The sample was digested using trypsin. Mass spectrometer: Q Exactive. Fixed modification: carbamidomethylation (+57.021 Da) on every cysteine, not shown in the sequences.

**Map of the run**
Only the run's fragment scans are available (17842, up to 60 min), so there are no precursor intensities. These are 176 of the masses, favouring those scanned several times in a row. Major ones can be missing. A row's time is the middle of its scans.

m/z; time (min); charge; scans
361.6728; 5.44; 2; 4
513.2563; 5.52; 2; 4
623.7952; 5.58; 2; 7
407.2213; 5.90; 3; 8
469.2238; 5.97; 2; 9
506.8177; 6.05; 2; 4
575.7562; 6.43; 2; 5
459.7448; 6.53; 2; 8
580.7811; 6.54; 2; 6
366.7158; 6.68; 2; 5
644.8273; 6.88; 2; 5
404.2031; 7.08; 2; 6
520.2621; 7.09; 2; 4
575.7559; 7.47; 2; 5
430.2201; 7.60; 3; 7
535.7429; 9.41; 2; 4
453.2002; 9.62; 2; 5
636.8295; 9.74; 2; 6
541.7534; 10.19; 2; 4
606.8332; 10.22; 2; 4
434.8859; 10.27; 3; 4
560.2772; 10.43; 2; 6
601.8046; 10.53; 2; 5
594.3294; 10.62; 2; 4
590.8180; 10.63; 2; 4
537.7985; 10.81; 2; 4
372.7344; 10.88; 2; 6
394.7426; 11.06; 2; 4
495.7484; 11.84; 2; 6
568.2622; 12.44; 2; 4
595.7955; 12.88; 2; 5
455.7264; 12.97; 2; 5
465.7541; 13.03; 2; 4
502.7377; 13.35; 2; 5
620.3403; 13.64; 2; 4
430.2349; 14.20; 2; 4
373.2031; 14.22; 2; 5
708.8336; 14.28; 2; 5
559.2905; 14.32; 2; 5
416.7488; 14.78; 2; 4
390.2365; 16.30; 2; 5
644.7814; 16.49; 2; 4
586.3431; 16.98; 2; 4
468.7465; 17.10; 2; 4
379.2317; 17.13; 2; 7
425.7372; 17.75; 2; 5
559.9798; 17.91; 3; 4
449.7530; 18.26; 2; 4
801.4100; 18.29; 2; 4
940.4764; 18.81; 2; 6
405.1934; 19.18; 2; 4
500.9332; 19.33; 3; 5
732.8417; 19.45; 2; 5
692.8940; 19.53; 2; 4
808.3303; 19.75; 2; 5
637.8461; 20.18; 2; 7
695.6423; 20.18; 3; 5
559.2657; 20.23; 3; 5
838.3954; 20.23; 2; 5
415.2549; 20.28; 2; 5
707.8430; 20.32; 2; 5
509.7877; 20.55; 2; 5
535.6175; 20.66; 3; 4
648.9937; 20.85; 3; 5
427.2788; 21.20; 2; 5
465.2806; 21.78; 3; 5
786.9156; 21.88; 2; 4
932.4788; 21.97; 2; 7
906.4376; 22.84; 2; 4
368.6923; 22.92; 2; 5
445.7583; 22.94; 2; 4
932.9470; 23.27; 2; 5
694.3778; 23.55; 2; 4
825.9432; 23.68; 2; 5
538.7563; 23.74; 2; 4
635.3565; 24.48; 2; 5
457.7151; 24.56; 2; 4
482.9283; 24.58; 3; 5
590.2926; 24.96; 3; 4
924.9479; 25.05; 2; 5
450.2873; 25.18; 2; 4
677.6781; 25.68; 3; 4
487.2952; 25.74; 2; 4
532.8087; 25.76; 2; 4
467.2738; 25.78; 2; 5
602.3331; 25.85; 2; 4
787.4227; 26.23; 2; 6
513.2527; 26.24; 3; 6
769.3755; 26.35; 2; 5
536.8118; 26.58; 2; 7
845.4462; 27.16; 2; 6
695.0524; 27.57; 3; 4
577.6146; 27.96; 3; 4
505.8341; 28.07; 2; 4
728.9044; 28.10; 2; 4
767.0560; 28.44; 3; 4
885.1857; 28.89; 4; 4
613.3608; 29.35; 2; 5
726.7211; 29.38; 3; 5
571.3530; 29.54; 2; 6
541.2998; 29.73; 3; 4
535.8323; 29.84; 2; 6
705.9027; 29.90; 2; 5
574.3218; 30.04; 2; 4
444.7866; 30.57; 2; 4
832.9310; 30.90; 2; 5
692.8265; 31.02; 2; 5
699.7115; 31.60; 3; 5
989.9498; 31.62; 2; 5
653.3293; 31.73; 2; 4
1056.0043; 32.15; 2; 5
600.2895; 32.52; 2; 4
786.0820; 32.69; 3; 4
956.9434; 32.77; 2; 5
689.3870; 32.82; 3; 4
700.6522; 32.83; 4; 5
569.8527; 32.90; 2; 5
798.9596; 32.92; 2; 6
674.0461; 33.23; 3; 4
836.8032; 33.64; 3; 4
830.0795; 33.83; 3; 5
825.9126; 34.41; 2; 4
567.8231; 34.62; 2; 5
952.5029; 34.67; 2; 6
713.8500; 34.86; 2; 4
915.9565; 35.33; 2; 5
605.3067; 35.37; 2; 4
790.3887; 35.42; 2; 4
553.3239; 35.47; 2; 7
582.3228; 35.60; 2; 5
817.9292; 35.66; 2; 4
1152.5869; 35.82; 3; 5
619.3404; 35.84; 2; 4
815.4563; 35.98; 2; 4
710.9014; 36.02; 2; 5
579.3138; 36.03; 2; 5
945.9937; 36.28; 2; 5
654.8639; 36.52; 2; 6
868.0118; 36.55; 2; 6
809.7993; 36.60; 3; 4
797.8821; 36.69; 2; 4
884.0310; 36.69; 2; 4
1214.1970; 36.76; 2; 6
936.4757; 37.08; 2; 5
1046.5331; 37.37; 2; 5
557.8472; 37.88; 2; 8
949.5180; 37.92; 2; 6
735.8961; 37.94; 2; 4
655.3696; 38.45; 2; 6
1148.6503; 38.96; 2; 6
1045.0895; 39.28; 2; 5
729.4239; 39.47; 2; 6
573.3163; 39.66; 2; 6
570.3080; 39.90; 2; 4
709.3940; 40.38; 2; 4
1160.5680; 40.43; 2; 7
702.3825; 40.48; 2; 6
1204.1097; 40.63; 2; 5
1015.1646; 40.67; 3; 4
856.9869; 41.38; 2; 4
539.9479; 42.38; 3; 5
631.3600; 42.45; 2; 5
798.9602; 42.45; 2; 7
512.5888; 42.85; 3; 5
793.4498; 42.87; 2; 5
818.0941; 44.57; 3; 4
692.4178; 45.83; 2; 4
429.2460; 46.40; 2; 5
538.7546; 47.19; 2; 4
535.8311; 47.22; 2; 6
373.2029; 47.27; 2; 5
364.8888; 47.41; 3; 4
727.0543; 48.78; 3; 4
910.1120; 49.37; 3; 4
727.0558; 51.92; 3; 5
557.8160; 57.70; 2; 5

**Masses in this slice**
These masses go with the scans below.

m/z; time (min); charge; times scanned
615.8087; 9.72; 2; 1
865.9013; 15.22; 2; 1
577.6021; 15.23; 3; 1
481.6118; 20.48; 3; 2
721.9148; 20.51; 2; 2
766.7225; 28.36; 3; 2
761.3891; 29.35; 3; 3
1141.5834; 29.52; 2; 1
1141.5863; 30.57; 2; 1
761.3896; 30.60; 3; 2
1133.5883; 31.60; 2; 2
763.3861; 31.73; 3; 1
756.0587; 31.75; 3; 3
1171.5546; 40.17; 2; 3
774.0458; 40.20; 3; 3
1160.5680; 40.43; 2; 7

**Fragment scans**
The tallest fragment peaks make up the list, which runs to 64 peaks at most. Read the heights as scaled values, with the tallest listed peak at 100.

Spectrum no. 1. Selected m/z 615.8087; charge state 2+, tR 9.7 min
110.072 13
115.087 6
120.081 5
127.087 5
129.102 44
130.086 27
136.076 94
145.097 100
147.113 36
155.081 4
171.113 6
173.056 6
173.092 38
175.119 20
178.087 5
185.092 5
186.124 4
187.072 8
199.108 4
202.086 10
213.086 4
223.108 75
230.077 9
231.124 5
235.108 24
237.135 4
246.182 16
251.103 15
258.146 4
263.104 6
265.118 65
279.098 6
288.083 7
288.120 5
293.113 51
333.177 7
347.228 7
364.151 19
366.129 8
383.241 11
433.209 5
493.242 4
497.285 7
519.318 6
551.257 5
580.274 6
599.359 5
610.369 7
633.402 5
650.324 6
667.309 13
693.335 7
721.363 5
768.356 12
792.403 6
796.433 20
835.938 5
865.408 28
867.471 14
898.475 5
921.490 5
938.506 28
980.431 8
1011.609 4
Marked peaks:
- H immonium, 110.072
- y1-H2O, 129.102
- y1-NH3, 130.086
- Y immonium, 136.076
- y1, 147.113
- int GE, 187.072
- int HV, 237.135
- y2, 246.182
- a2, 265.118
- b2, 293.113
- b3, 364.151
- y3, 383.241
- y4, 497.285
- y5, 610.369
- y7, 796.433
- y8, 867.471
- y9, 938.506
Candidates: {"YEAAGELNHVK": "99%"}

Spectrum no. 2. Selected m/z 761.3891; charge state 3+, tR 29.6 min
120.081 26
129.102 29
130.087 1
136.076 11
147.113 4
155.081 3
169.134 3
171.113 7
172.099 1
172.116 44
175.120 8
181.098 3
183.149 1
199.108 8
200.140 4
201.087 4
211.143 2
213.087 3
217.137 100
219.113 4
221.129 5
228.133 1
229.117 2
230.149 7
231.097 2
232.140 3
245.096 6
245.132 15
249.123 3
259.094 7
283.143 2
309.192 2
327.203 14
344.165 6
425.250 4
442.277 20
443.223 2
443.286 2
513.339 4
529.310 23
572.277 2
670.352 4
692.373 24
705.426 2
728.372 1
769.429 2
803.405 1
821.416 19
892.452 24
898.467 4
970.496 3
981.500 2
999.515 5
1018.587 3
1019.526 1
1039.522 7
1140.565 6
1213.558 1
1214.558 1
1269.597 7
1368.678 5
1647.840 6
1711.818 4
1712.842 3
Marked peaks:
- F immonium, 120.081
- Y immonium, 136.076
- int LG, 171.113
- y1, 175.120
- int PT-H2O, 181.098
- int IP-CO, 183.149
- int PT, 199.108
- int AE, 201.087
- int IP, 211.143
- int ET-H2O, 213.087
- a2, 217.137
- int FA, 219.113
- int TF-CO, 221.129
- int VE, 229.117
- int TK, 230.149
- int ET, 231.097
- y2, 232.140
- int PM[+15.9949], 245.096
- b2, 245.132
- int TF, 249.123
- int PTK-H2O, 309.192
- int PTK, 327.203
- int PM[+15.9949]V, 344.165
- y4-NH3, 425.250
- y4, 442.277
- y5, 529.310
- int PM[+15.9949]VVE, 572.277
- y6, 692.373
- y7-H2O, 803.405
- y7, 821.416
- y8, 892.452
- y18(2+), 1019.526
- y9, 1039.522
- y10, 1140.565
- y12, 1368.678
- y15-CH4SO, 1647.840
Candidates: {"MIPTKPM[+15.9949]VVETFAEYSPLGR": "99%"}

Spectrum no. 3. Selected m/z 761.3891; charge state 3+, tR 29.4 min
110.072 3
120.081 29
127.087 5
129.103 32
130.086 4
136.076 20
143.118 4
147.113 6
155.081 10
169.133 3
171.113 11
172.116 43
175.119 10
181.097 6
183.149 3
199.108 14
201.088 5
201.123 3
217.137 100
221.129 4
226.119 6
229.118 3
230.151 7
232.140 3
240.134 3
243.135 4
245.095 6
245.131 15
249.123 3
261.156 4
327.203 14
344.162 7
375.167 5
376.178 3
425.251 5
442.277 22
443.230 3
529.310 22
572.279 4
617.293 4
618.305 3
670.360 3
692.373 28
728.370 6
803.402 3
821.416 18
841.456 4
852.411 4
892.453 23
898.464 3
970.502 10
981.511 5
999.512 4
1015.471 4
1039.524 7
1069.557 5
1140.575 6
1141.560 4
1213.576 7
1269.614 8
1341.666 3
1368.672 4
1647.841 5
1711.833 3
The same precursor as scan 2 and at about the same time. The peaks in common include that scan's y4, y5, y6, y7, y8, y9, y10 and y12.
Marked peaks:
- F immonium, 120.081
- Y immonium, 136.076
- int LG-CO, 143.118
- int LG, 171.113
- y1, 175.119
- int PT-H2O, 181.097
- int PT, 199.108
- int AE, 201.088
- int VE-CO, 201.123
- a2, 217.137
- int TF-CO, 221.129
- int VE, 229.118
- int TK, 230.151
- y2, 232.140
- int PM[+15.9949], 245.095
- b2, 245.131
- int TF, 249.123
- int PTK, 327.203
- int PM[+15.9949]V, 344.162
- y4-NH3, 425.251
- y4, 442.277
- b4, 443.230
- y5, 529.310
- int PM[+15.9949]VVE, 572.279
- int PTKPM[+15.9949]V, 670.360
- y6, 692.373
- y7-H2O, 803.402
- y7, 821.416
- y8, 892.453
- y9, 1039.524
- y10, 1140.575
- y11, 1269.614
- y12, 1368.672
- y15-CH4SO, 1647.841
- y15, 1711.833
Candidates: {"MIPTKPM[+15.9949]VVETFAEYSPLGR": "99%"}
Probable co-eluting peptide: KGPAPYNLEVPTYSFLEDNK, 3+, precursor 761.38. Ions: y1 147.113, y2 261.156, y5 618.305, b7 728.370, b8 841.456, y7 852.411, b9 970.502, y8 1015.471, y10 1213.576

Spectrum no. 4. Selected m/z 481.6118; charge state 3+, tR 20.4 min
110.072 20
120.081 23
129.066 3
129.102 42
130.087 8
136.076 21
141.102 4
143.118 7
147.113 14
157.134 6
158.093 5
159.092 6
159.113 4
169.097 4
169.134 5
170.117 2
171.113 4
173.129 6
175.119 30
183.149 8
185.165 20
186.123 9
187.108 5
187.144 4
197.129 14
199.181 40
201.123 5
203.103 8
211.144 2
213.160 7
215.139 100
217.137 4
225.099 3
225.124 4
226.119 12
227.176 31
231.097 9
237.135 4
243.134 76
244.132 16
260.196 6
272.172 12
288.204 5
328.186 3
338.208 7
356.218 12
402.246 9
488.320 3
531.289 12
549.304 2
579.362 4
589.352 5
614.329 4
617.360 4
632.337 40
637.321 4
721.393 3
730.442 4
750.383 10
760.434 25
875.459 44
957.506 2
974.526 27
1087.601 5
Marked peaks:
- y1-NH3, 158.093
- y1, 175.119
- int LV-CO, 185.165
- int LL-CO, 199.181
- int TE-CO, 203.103
- int LV, 213.160
- a2, 215.139
- b2-H2O, 225.124
- int LL, 227.176
- int TE, 231.097
- b2, 243.134
- y2, 288.204
- int LVD, 328.186
- b3-H2O, 338.208
- b3, 356.218
- y3, 402.246
- y4, 531.289
- y5-H2O, 614.329
- y5, 632.337
- y6, 760.434
- y7, 875.459
- y8-NH3, 957.506
- y8, 974.526
Candidates: {"IELLVDKTENLR": "99%"}

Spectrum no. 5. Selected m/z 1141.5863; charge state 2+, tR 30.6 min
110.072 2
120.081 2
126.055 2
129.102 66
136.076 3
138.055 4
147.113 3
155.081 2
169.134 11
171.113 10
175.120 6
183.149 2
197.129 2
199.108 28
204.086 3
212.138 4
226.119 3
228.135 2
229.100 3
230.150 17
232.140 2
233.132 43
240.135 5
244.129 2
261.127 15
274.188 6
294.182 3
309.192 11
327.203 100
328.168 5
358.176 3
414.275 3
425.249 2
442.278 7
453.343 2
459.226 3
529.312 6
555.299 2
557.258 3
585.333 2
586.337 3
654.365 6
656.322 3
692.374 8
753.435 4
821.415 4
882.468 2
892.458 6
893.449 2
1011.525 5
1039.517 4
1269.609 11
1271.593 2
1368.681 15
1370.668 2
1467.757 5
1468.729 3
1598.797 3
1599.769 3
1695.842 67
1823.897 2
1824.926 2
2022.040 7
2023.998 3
Same neutral mass as scan 2, at another charge. A modification may sit on another residue here, which would move the fragments between the two sites. Shared peaks include scan 2's y2, y4, y5, y6, y7, y8, y9 and y12.
Marked peaks:
- F immonium, 120.081
- Y immonium, 136.076
- y1, 175.120
- b2-CH4SO, 197.129
- y2, 232.140
- a2, 233.132
- b2, 261.127
- b3-CH4SO, 294.182
- int PTK-H2O, 309.192
- int PTK, 327.203
- int PMV, 328.168
- b3, 358.176
- y4-NH3, 425.249
- y4, 442.278
- b4, 459.226
- y5, 529.312
- int PTKPM, 555.299
- int PTKPMV, 654.365
- y6, 692.374
- y7, 821.415
- y8, 892.458
- y18(2+), 1011.525
- y9, 1039.517
- y11, 1269.609
- y12, 1368.681
- y13, 1467.757
- y14, 1598.797
- y15, 1695.842
- y18, 2022.040
Candidates: {"M[+15.9949]IPTKPMVVETFAEYSPLGR": "99%"}

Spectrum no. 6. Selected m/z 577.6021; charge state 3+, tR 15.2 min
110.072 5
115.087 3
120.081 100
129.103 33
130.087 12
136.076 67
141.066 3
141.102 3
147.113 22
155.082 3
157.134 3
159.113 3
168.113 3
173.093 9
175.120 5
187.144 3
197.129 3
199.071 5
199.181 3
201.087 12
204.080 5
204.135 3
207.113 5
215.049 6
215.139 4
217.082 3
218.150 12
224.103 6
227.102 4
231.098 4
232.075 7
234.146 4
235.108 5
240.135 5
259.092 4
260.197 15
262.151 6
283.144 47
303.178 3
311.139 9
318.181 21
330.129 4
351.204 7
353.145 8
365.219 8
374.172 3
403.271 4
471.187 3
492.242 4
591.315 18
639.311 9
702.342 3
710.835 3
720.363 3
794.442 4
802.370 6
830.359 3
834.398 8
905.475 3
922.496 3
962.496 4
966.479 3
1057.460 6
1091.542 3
Marked peaks: -
Candidates: unassigned

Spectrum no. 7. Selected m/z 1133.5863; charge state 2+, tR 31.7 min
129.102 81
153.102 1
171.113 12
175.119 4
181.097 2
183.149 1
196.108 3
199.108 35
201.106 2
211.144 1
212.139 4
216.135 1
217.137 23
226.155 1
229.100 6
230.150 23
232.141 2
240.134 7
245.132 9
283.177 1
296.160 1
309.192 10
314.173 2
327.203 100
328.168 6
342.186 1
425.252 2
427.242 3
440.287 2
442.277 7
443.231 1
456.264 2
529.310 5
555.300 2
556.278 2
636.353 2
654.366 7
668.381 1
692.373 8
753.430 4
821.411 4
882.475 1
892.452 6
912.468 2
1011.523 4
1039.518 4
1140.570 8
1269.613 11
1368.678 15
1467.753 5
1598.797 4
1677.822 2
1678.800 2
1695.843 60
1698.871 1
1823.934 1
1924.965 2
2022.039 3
Against scan 2, the neutral mass is about 15.99 Da lighter. The peaks in common include scan 2's y4, y5, y6, y7, y8, y9, y10 and y12. Shifted by that mass, divided by the ion's charge: that scan's y18(2+) to 1011.523.
Marked peaks:
- y1, 175.119
- a2, 217.137
- y2, 232.141
- b2, 245.132
- int PTK-H2O, 309.192
- int PTK, 327.203
- int PMV, 328.168
- b3, 342.186
- y4-NH3, 425.252
- int IPTK, 440.287
- y4, 442.277
- b4, 443.231
- int KPMV, 456.264
- y5, 529.310
- int PTKPM, 555.300
- int PMVVE, 556.278
- int PTKPMV, 654.366
- b6, 668.381
- y6, 692.373
- y7, 821.411
- y8, 892.452
- y16(2+), 912.468
- y18(2+), 1011.523
- y9, 1039.518
- y10, 1140.570
- y11, 1269.613
- y12, 1368.678
- y13, 1467.753
- y14, 1598.797
- y15-H2O, 1677.822
- y15, 1695.843
- y16, 1823.934
- y18, 2022.039
Candidates: {"MIPTKPMVVETFAEYSPLGR": "99%"}

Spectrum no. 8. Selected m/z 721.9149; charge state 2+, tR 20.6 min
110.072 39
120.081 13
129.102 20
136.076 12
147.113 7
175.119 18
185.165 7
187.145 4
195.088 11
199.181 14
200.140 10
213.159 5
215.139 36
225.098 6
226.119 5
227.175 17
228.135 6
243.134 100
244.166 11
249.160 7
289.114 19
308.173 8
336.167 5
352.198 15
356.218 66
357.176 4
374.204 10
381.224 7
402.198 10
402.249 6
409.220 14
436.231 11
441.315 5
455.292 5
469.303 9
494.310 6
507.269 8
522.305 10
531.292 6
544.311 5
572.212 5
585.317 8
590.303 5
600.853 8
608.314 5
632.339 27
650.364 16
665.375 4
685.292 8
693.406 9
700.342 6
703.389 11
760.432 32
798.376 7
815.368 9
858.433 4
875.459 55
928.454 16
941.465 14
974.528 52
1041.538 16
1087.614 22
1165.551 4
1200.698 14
The same neutral mass as scan 4, in a different charge state and at about the same time. The peaks in common include that scan's b3, y1, y3, y4, y5, y6, y7 and y8.
Marked peaks:
- y1, 175.119
- int LV-CO, 185.165
- int LL-CO, 199.181
- int NL-CO, 200.140
- int LV, 213.159
- a2, 215.139
- int LL, 227.175
- int NL, 228.135
- b2, 243.134
- b3, 356.218
- int ENL, 357.176
- y3, 402.249
- b4, 469.303
- y4, 531.292
- y9(2+), 544.311
- y10(2+), 600.853
- y5, 632.339
- y11(2+), 665.375
- y6, 760.432
- y7-NH3, 858.433
- y7, 875.459
- y8, 974.528
- y9, 1087.614
- y10, 1200.698
Candidates: {"IELLVDKTENLR": "99%"}

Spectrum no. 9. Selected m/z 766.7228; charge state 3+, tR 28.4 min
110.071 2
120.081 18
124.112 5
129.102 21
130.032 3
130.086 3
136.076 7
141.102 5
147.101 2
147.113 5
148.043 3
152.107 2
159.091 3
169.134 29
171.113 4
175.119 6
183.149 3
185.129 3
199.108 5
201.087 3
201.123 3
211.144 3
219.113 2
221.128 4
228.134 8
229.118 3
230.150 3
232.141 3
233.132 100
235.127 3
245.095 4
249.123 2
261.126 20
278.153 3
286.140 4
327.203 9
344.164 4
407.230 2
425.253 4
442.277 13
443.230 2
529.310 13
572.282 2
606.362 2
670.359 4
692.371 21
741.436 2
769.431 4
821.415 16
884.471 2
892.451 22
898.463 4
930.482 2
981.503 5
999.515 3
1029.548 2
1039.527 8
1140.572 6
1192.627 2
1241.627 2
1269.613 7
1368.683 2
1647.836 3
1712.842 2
Compared with scan 5, this peptide measures about 15.99 Da heavier. Recurring here: scan 5's y4, y5, y6, y7, y8, y9, y11 and y12.
Marked peaks:
- F immonium, 120.081
- Y immonium, 136.076
- int LG, 171.113
- y1, 175.119
- int IP-CO, 183.149
- int PT, 199.108
- int AE, 201.087
- int VE-CO, 201.123
- int IP, 211.144
- int FA, 219.113
- int TF-CO, 221.128
- int VE, 229.118
- int TK, 230.150
- y2, 232.141
- a2, 233.132
- int PM[+15.9949], 245.095
- int TF, 249.123
- b2, 261.126
- int PTK, 327.203
- int PM[+15.9949]V, 344.164
- y4-NH3, 425.253
- y4, 442.277
- int PM[+15.9949]VV, 443.230
- y5, 529.310
- int PTKPM[+15.9949]V, 670.359
- y6, 692.371
- y7, 821.415
- y8, 892.451
- b8, 930.482
- b9, 1029.548
- y9, 1039.527
- y10, 1140.572
- b11-H2O, 1241.627
- y11, 1269.613
- y12, 1368.683
- y15-CH4SO, 1647.836
Candidates: {"M[+15.9949]IPTKPM[+15.9949]VVETFAEYSPLGR": "98%"}

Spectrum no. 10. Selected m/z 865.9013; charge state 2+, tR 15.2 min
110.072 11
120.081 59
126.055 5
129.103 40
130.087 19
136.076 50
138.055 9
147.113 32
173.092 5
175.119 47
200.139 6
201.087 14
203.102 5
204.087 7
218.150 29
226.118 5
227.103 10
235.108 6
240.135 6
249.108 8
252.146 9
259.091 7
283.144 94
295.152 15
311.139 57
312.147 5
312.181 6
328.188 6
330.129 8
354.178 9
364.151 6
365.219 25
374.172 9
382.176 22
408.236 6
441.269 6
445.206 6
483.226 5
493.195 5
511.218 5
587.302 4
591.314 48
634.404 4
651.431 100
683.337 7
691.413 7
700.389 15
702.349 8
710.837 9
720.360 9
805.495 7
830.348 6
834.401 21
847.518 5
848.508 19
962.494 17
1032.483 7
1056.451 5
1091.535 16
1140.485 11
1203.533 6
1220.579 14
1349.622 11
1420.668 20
Marked peaks: -
Candidates: no reliable match

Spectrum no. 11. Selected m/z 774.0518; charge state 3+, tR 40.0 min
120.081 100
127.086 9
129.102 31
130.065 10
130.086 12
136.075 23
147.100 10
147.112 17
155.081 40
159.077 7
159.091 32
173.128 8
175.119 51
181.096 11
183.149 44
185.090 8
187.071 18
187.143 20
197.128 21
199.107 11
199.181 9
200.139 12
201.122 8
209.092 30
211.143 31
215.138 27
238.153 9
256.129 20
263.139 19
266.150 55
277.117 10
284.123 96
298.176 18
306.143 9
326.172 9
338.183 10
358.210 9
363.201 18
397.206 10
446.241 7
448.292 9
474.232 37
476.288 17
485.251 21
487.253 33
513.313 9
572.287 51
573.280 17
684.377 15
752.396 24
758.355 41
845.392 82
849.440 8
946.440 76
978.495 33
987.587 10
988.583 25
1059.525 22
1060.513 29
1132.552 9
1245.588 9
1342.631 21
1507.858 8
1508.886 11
Marked peaks:
- F immonium, 120.081
- int PG-CO, 127.086
- Y immonium, 136.075
- int PG, 155.081
- int GE-CO, 159.077
- W immonium, 159.091
- y1, 175.119
- int PL-CO, 183.149
- int GE, 187.071
- int LT-CO, 187.143
- int LT-H2O, 197.128
- a2, 199.107
- b2-H2O, 209.092
- int PL, 211.143
- int LT, 215.138
- int PPA, 266.150
- int FE, 277.117
- int EPG, 284.123
- b3-H2O, 306.143
- y2, 338.183
- int PLF, 358.210
- int PPPA, 363.201
- int PGEL, 397.206
- b5-H2O, 474.232
- int PPAPL, 476.288
- y3, 485.251
- int PLFE, 487.253
- y4, 572.287
- b7-H2O, 684.377
- y5, 758.355
- y6, 845.392
- b8, 849.440
- y7, 946.440
- b9, 978.495
- y8, 1059.525
- b11, 1132.552
- y10, 1245.588
- y11, 1342.631
Candidates: {"EPPPAPLFEPGELTSWSFYR": "99%"}

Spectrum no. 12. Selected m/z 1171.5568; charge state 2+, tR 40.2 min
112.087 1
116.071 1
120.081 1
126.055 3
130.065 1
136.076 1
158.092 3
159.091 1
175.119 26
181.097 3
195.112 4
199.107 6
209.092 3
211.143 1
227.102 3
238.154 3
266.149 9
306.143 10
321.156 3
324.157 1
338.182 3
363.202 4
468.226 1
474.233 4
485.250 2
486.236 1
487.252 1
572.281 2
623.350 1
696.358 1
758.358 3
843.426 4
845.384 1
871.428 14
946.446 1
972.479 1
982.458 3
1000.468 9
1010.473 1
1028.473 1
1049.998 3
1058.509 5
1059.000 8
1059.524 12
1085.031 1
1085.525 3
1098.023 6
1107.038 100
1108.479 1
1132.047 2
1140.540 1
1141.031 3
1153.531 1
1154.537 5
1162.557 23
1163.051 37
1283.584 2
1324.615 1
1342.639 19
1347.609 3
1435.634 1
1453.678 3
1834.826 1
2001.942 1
Marked peaks: -
Candidates: no peptide assigned

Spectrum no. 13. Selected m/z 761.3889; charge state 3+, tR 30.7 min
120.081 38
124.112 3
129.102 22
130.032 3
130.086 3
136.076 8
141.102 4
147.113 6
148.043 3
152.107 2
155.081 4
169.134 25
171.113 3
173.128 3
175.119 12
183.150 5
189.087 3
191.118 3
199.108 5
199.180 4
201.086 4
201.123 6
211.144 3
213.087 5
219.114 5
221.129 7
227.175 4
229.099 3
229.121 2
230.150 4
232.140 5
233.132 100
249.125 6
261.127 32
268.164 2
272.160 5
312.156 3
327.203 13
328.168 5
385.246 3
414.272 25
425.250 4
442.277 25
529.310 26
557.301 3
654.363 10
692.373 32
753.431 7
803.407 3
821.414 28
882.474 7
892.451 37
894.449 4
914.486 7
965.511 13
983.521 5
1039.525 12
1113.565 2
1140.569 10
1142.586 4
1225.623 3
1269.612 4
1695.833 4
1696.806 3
The same precursor as scan 2. A modification may sit on another residue here, which would move the fragments between the two sites. Shared peaks include that scan's y2, y4, y5, y6, y7, y8, y9 and y10.
Marked peaks:
- F immonium, 120.081
- Y immonium, 136.076
- int LG, 171.113
- y1, 175.119
- int IP-CO, 183.150
- int FA-CO, 191.118
- int PT, 199.108
- int AE, 201.086
- int IP, 211.144
- int FA, 219.114
- int TF-CO, 221.129
- int PM, 229.099
- int TK, 230.150
- y2, 232.140
- a2, 233.132
- int TF, 249.125
- b2, 261.127
- int PLG, 268.164
- int PTK, 327.203
- int PMV, 328.168
- y4-NH3, 425.250
- y4, 442.277
- y5, 529.310
- int PTKPMV, 654.363
- y6, 692.373
- y7-H2O, 803.407
- y7, 821.414
- y8, 892.451
- b8, 914.486
- y9, 1039.525
- y10, 1140.569
- b10, 1142.586
- b11-H2O, 1225.623
- y11, 1269.612
- y15, 1695.833
Candidates: {"M[+15.9949]IPTKPMVVETFAEYSPLGR": "98%"}

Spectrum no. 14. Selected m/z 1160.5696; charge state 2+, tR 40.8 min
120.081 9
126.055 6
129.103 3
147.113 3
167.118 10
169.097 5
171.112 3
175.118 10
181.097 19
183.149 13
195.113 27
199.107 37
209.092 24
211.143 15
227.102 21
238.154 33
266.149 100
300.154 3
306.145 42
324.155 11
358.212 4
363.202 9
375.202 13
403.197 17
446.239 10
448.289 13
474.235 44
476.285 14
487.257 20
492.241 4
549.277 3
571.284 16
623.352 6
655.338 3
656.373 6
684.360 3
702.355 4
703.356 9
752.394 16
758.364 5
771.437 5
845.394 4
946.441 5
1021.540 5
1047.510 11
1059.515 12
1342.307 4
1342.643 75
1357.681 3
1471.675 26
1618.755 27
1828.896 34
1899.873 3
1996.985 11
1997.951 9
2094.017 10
Same neutral mass as scan 11, in a different charge state. The peaks in common include that scan's y1, y5, y6, y7, y8 and y11.
Marked peaks:
- F immonium, 120.081
- int PP-CO, 167.118
- int PA, 169.097
- y1, 175.118
- int PL-CO, 183.149
- int PP, 195.113
- a2, 199.107
- b2-H2O, 209.092
- int PL, 211.143
- b2, 227.102
- int PPA, 266.149
- int GEL, 300.154
- b3-H2O, 306.145
- b3, 324.155
- int PLF, 358.212
- int PPPA, 363.202
- b4-H2O, 403.197
- b5-H2O, 474.235
- int PPAPL, 476.285
- int PLFE, 487.257
- b5, 492.241
- b6-H2O, 571.284
- int PPAPLF, 623.352
- b7-H2O, 684.360
- y5, 758.364
- y6, 845.394
- y7, 946.441
- y18(2+), 1047.510
- y8, 1059.515
- y11, 1342.643
- y12, 1471.675
- y13, 1618.755
- y15, 1828.896
- y17, 1996.985
- y18, 2094.017
Candidates: {"EPPPAPLFEPGELTSWSFYR": "99%"}

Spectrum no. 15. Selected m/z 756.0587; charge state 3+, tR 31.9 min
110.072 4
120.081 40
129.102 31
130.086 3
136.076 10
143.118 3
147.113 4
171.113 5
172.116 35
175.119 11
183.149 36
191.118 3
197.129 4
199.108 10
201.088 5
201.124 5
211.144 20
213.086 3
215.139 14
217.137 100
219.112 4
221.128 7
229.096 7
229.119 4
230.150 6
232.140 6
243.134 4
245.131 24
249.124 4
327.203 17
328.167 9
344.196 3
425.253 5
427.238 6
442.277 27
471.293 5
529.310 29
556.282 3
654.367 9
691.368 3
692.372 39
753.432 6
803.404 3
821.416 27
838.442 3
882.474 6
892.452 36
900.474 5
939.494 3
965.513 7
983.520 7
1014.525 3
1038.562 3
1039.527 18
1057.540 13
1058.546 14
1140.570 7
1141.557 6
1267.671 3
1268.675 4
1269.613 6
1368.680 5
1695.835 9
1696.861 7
Same neutral mass as scan 7, at another charge and at about the same time. Shared peaks include scan 7's y6, y7, y8, y9, y10, y11, y12 and y15.
Marked peaks:
- F immonium, 120.081
- Y immonium, 136.076
- int LG-CO, 143.118
- int LG, 171.113
- y1, 175.119
- int IP-CO, 183.149
- int FA-CO, 191.118
- int PT, 199.108
- int AE, 201.088
- int VE-CO, 201.124
- int IP, 211.144
- a2, 217.137
- int FA, 219.112
- int TF-CO, 221.128
- int VE, 229.119
- int TK, 230.150
- y2, 232.140
- b2, 245.131
- int TF, 249.124
- int PTK, 327.203
- int PMV, 328.167
- y4-NH3, 425.253
- int PMVV, 427.238
- y4, 442.277
- y5, 529.310
- int PMVVE, 556.282
- int PTKPMV, 654.367
- y6, 692.372
- y7-H2O, 803.404
- y7, 821.416
- y8, 892.452
- y9, 1039.527
- y10, 1140.570
- y11, 1269.613
- y12, 1368.680
- y15, 1695.835
Candidates: {"MIPTKPMVVETFAEYSPLGR": "99%"}

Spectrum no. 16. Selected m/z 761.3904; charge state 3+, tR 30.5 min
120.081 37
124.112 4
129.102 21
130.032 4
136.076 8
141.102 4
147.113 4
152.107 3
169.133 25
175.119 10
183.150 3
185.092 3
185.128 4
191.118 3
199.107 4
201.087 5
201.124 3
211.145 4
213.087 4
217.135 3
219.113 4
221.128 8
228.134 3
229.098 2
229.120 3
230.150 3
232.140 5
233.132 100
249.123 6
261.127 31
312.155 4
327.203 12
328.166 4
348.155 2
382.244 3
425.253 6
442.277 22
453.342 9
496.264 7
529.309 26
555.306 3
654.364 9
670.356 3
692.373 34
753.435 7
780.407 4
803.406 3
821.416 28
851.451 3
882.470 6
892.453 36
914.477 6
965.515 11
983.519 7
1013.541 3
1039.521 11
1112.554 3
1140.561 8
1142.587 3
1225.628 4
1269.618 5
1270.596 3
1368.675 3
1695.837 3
The same precursor as scan 2. A modification may sit on another residue here, which would move the fragments between the two sites. Recurring here: scan 2's y4, y5, y6, y7, y8, y9, y10 and y12.
Marked peaks:
- F immonium, 120.081
- Y immonium, 136.076
- y1, 175.119
- int IP-CO, 183.150
- int SP, 185.092
- int FA-CO, 191.118
- int PT, 199.107
- int AE, 201.087
- int VE-CO, 201.124
- int IP, 211.145
- int FA, 219.113
- int TF-CO, 221.128
- int VE, 229.120
- int TK, 230.150
- y2, 232.140
- a2, 233.132
- int TF, 249.123
- b2, 261.127
- int PTK, 327.203
- int PMV, 328.166
- int FAE, 348.155
- y4-NH3, 425.253
- y4, 442.277
- y5, 529.309
- int PTKPMV, 654.364
- y6, 692.373
- y7-H2O, 803.406
- y7, 821.416
- y8, 892.453
- b8, 914.477
- y9, 1039.521
- y10, 1140.561
- b10, 1142.587
- b11-H2O, 1225.628
- y11, 1269.618
- y12, 1368.675
- y15, 1695.837
Candidates: {"M[+15.9949]IPTKPMVVETFAEYSPLGR": "98%"}

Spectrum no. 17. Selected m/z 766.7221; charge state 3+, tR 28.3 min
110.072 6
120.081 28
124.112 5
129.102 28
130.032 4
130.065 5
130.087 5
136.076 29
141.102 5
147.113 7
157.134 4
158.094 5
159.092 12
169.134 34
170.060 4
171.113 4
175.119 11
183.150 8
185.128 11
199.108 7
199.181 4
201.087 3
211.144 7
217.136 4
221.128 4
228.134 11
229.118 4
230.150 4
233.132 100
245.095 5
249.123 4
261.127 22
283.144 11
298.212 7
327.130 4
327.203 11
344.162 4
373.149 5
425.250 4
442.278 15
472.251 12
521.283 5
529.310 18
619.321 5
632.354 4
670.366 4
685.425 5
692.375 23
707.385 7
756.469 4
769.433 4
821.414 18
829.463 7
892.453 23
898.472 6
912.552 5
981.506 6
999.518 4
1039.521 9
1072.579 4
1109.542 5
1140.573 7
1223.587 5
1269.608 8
Same precursor as scan 9 and at about the same time. Recurring here: scan 9's y4, y5, y6, y7, y8, y9, y10 and y11.
Marked peaks:
- F immonium, 120.081
- Y immonium, 136.076
- y1-NH3, 158.094
- int LG, 171.113
- y1, 175.119
- int IP-CO, 183.150
- int PT, 199.108
- int AE, 201.087
- int IP, 211.144
- int TF-CO, 221.128
- int VE, 229.118
- int TK, 230.150
- a2, 233.132
- int PM[+15.9949], 245.095
- int TF, 249.123
- b2, 261.127
- int PTK, 327.203
- int PM[+15.9949]V, 344.162
- y4-NH3, 425.250
- y4, 442.278
- y5, 529.310
- y6, 692.375
- y7, 821.414
- y8, 892.453
- y9, 1039.521
- y10, 1140.573
- y11, 1269.608
Candidates: {"M[+15.9949]IPTKPM[+15.9949]VVETFAEYSPLGR": "99%"}
Probable co-eluting peptide: WADILKPGCVNTDPIFPNNK, 3+, precursor 767.06. Ions: y1 147.113, b3 373.149, y4 472.251, y5 619.321, y7 829.463

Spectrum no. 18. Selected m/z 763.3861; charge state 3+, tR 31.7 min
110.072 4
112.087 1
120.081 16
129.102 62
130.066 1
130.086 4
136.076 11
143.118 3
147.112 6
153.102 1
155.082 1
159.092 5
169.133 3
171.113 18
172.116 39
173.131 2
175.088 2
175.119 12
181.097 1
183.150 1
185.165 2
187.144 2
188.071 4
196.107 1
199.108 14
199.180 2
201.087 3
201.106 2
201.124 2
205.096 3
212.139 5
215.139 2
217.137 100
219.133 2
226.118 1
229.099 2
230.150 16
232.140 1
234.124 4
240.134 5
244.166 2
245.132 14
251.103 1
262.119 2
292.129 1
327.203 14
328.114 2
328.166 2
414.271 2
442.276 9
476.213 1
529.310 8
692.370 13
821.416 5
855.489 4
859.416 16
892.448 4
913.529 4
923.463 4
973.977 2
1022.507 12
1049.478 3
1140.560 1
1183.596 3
Compared with scan 7, this peptide measures about 21.98 Da heavier. Shared peaks include that scan's y1, y2, y4, y5, y6, y7, y8 and y10. Shifted by that mass, divided by the ion's charge: scan 7's y16(2+) to 923.463, y18(2+) to 1022.507.
Marked peaks:
- R-NH3 immonium, 112.087
- F immonium, 120.081
- Y immonium, 136.076
- int LG-CO, 143.118
- int LG, 171.113
- y1, 175.119
- int PT-H2O, 181.097
- int PT, 199.108
- int AE, 201.087
- int PM-CO, 201.106
- int TK-H2O, 212.139
- a2, 217.137
- int PM, 229.099
- int TK, 230.150
- y2, 232.140
- b2, 245.132
- int YS, 251.103
- int PTK, 327.203
- int PMV, 328.166
- y4, 442.276
- y5, 529.310
- y6, 692.370
- y7, 821.416
- y15(2+), 859.416
- y8, 892.448
- y16(2+), 923.463
- y17(2+), 973.977
- y18(2+), 1022.507
- y10, 1140.560
Candidates: {"MIPTKPMVVETFAEYSPLGR + a sodium ion in place of a proton (+21.982 Da) (site open)": "90%"}

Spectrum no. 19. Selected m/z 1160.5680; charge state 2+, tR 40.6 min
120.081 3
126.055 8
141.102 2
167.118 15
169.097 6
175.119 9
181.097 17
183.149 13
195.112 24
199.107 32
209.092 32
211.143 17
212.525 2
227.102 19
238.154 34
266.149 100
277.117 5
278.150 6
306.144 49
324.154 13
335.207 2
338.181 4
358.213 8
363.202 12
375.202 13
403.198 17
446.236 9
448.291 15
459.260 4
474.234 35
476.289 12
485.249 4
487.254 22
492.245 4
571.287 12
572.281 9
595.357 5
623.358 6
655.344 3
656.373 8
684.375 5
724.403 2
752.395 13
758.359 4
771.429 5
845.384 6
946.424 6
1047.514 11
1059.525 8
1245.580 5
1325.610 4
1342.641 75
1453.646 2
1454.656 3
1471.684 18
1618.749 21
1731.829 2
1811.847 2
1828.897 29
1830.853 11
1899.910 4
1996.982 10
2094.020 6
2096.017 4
Same precursor as scan 14 and at about the same time. The peaks in common include that scan's y8, y11, y12, y13, y15, y17, y18 and y18(2+).
Marked peaks:
- F immonium, 120.081
- int PA-CO, 141.102
- int PP-CO, 167.118
- int PA, 169.097
- y1, 175.119
- int PL-CO, 183.149
- int PP, 195.112
- a2, 199.107
- b2-H2O, 209.092
- int PL, 211.143
- b2, 227.102
- int PPA, 266.149
- int FE, 277.117
- b3-H2O, 306.144
- b3, 324.154
- y2, 338.181
- int PLF, 358.213
- int PPPA, 363.202
- b4-H2O, 403.198
- b5-H2O, 474.234
- int PPAPL, 476.289
- y3, 485.249
- int PLFE, 487.254
- b5, 492.245
- b6-H2O, 571.287
- y4, 572.281
- int PPAPLF, 623.358
- int PAPLFE, 655.344
- b7-H2O, 684.375
- y5, 758.359
- y6, 845.384
- y18(2+), 1047.514
- y8, 1059.525
- y10, 1245.580
- y11-NH3, 1325.610
- y11, 1342.641
- y12-NH3, 1454.656
- y12, 1471.684
- y13, 1618.749
- y14, 1731.829
- y15-NH3, 1811.847
- y15, 1828.897
- y16, 1899.910
- y17, 1996.982
- y18, 2094.020
Candidates: {"EPPPAPLFEPGELTSWSFYR": "99%"}

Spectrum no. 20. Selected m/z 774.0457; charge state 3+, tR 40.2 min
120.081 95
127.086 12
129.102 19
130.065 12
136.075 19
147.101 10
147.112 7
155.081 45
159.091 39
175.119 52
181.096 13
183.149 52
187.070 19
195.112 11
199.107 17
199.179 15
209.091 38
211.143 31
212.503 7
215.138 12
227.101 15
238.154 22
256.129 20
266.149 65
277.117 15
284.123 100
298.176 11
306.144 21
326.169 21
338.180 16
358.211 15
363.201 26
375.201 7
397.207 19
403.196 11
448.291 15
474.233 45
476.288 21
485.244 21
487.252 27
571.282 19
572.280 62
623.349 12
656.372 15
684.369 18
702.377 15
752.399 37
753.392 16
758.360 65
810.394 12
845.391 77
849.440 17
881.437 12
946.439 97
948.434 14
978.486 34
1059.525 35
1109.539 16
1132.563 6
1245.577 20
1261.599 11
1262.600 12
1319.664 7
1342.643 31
The same neutral mass as scan 19, in a different charge state and at about the same time. The peaks in common include scan 19's y2, y3, y4, y5, y6, y8, y10 and y11.
Marked peaks:
- F immonium, 120.081
- int PG-CO, 127.086
- Y immonium, 136.075
- int PG, 155.081
- W immonium, 159.091
- y1, 175.119
- int PL-CO, 183.149
- int GE, 187.070
- int PP, 195.112
- a2, 199.107
- b2-H2O, 209.091
- int PL, 211.143
- int LT, 215.138
- b2, 227.101
- int PPA, 266.149
- int FE, 277.117
- int EPG, 284.123
- b3-H2O, 306.144
- y2, 338.180
- int PLF, 358.211
- int PPPA, 363.201
- int PGEL, 397.207
- b4-H2O, 403.196
- b5-H2O, 474.233
- y3, 485.244
- int PLFE, 487.252
- b6-H2O, 571.282
- y4, 572.280
- int PPAPLF, 623.349
- b7-H2O, 684.369
- b7, 702.377
- y5, 758.360
- y6, 845.391
- b8, 849.440
- y7, 946.439
- b9, 978.486
- y8, 1059.525
- b11, 1132.563
- y10, 1245.577
- b12, 1261.599
- b12 13C, 1262.600
- y11, 1342.643
Candidates: {"EPPPAPLFEPGELTSWSFYR": "99%"}

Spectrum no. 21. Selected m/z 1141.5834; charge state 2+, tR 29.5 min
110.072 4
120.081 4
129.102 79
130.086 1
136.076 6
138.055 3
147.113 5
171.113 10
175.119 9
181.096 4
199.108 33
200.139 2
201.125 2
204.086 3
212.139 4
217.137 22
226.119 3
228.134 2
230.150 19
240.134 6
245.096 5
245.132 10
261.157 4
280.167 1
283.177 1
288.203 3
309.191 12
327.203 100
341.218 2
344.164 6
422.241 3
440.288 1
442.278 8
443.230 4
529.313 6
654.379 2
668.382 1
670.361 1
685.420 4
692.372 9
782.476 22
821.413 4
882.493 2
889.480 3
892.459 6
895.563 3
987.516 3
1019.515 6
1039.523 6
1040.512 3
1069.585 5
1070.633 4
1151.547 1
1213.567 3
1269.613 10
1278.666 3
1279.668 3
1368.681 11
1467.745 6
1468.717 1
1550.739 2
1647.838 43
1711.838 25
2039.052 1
Same neutral mass as scan 16, at another charge. A modification may sit on another residue here, which would move the fragments between the two sites. The peaks in common include scan 16's y4, y5, y6, y7, y8, y9, y11 and y12.
Marked peaks:
- F immonium, 120.081
- Y immonium, 136.076
- y1, 175.119
- a2, 217.137
- b2, 245.132
- int PTK-H2O, 309.191
- int PTK, 327.203
- int PM[+15.9949]V, 344.164
- int IPTK, 440.288
- y4, 442.278
- b4, 443.230
- y5, 529.313
- b6, 668.382
- int PTKPM[+15.9949]V, 670.361
- y6, 692.372
- y7, 821.413
- y8, 892.459
- y18-CH4SO(2+), 987.516
- y18(2+), 1019.515
- y9, 1039.523
- y11, 1269.613
- y12, 1368.681
- y13, 1467.745
- y15-CH4SO, 1647.838
- y15, 1711.838
Candidates: {"MIPTKPM[+15.9949]VVETFAEYSPLGR": "99%"}

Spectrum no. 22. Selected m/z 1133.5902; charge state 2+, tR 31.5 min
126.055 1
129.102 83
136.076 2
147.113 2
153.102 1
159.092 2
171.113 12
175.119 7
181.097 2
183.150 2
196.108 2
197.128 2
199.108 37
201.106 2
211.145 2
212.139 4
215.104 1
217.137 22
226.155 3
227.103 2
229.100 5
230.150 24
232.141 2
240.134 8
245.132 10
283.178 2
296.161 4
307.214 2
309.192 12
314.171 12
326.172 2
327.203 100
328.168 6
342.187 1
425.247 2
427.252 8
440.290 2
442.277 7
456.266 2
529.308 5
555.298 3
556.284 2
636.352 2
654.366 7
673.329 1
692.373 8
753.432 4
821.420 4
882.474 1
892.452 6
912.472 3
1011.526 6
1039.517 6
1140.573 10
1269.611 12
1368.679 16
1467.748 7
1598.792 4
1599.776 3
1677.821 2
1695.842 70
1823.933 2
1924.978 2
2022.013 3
Same precursor as scan 7 and at about the same time. The peaks in common include that scan's y11, y12, y13, y14, y15, y16, y16(2+) and y18(2+).
Marked peaks:
- Y immonium, 136.076
- y1, 175.119
- a2, 217.137
- y2, 232.141
- b2, 245.132
- int PTK-H2O, 309.192
- int PTK, 327.203
- int PMV, 328.168
- b3, 342.187
- y4-NH3, 425.247
- int IPTK, 440.290
- y4, 442.277
- int KPMV, 456.266
- y5, 529.308
- int PTKPM, 555.298
- int PMVVE, 556.284
- int PTKPMV, 654.366
- y6, 692.373
- y7, 821.420
- y8, 892.452
- y16(2+), 912.472
- y18(2+), 1011.526
- y9, 1039.517
- y10, 1140.573
- y11, 1269.611
- y12, 1368.679
- y13, 1467.748
- y14, 1598.792
- y15-H2O, 1677.821
- y15, 1695.842
- y16, 1823.933
- y17, 1924.978
Candidates: {"MIPTKPMVVETFAEYSPLGR": "90%"}

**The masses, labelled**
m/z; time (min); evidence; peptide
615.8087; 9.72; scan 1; YEAAGELNHVK
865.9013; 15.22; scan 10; unknown
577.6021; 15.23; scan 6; unknown
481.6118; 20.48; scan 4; IELLVDKTENLR
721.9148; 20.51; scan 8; IELLVDKTENLR
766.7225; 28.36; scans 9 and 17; M[+15.9949]IPTKPM[+15.9949]VVETFAEYSPLGR
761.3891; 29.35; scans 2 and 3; MIPTKPM[+15.9949]VVETFAEYSPLGR
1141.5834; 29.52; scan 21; MIPTKPM[+15.9949]VVETFAEYSPLGR
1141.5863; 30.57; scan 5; M[+15.9949]IPTKPMVVETFAEYSPLGR
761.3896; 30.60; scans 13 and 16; M[+15.9949]IPTKPMVVETFAEYSPLGR
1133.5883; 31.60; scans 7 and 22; MIPTKPMVVETFAEYSPLGR
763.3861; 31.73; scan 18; MIPTKPMVVETFAEYSPLGR + a sodium ion in place of a proton (+21.982 Da) (site open)
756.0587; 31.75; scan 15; MIPTKPMVVETFAEYSPLGR
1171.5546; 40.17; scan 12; unknown
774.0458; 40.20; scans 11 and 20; EPPPAPLFEPGELTSWSFYR
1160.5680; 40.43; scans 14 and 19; EPPPAPLFEPGELTSWSFYR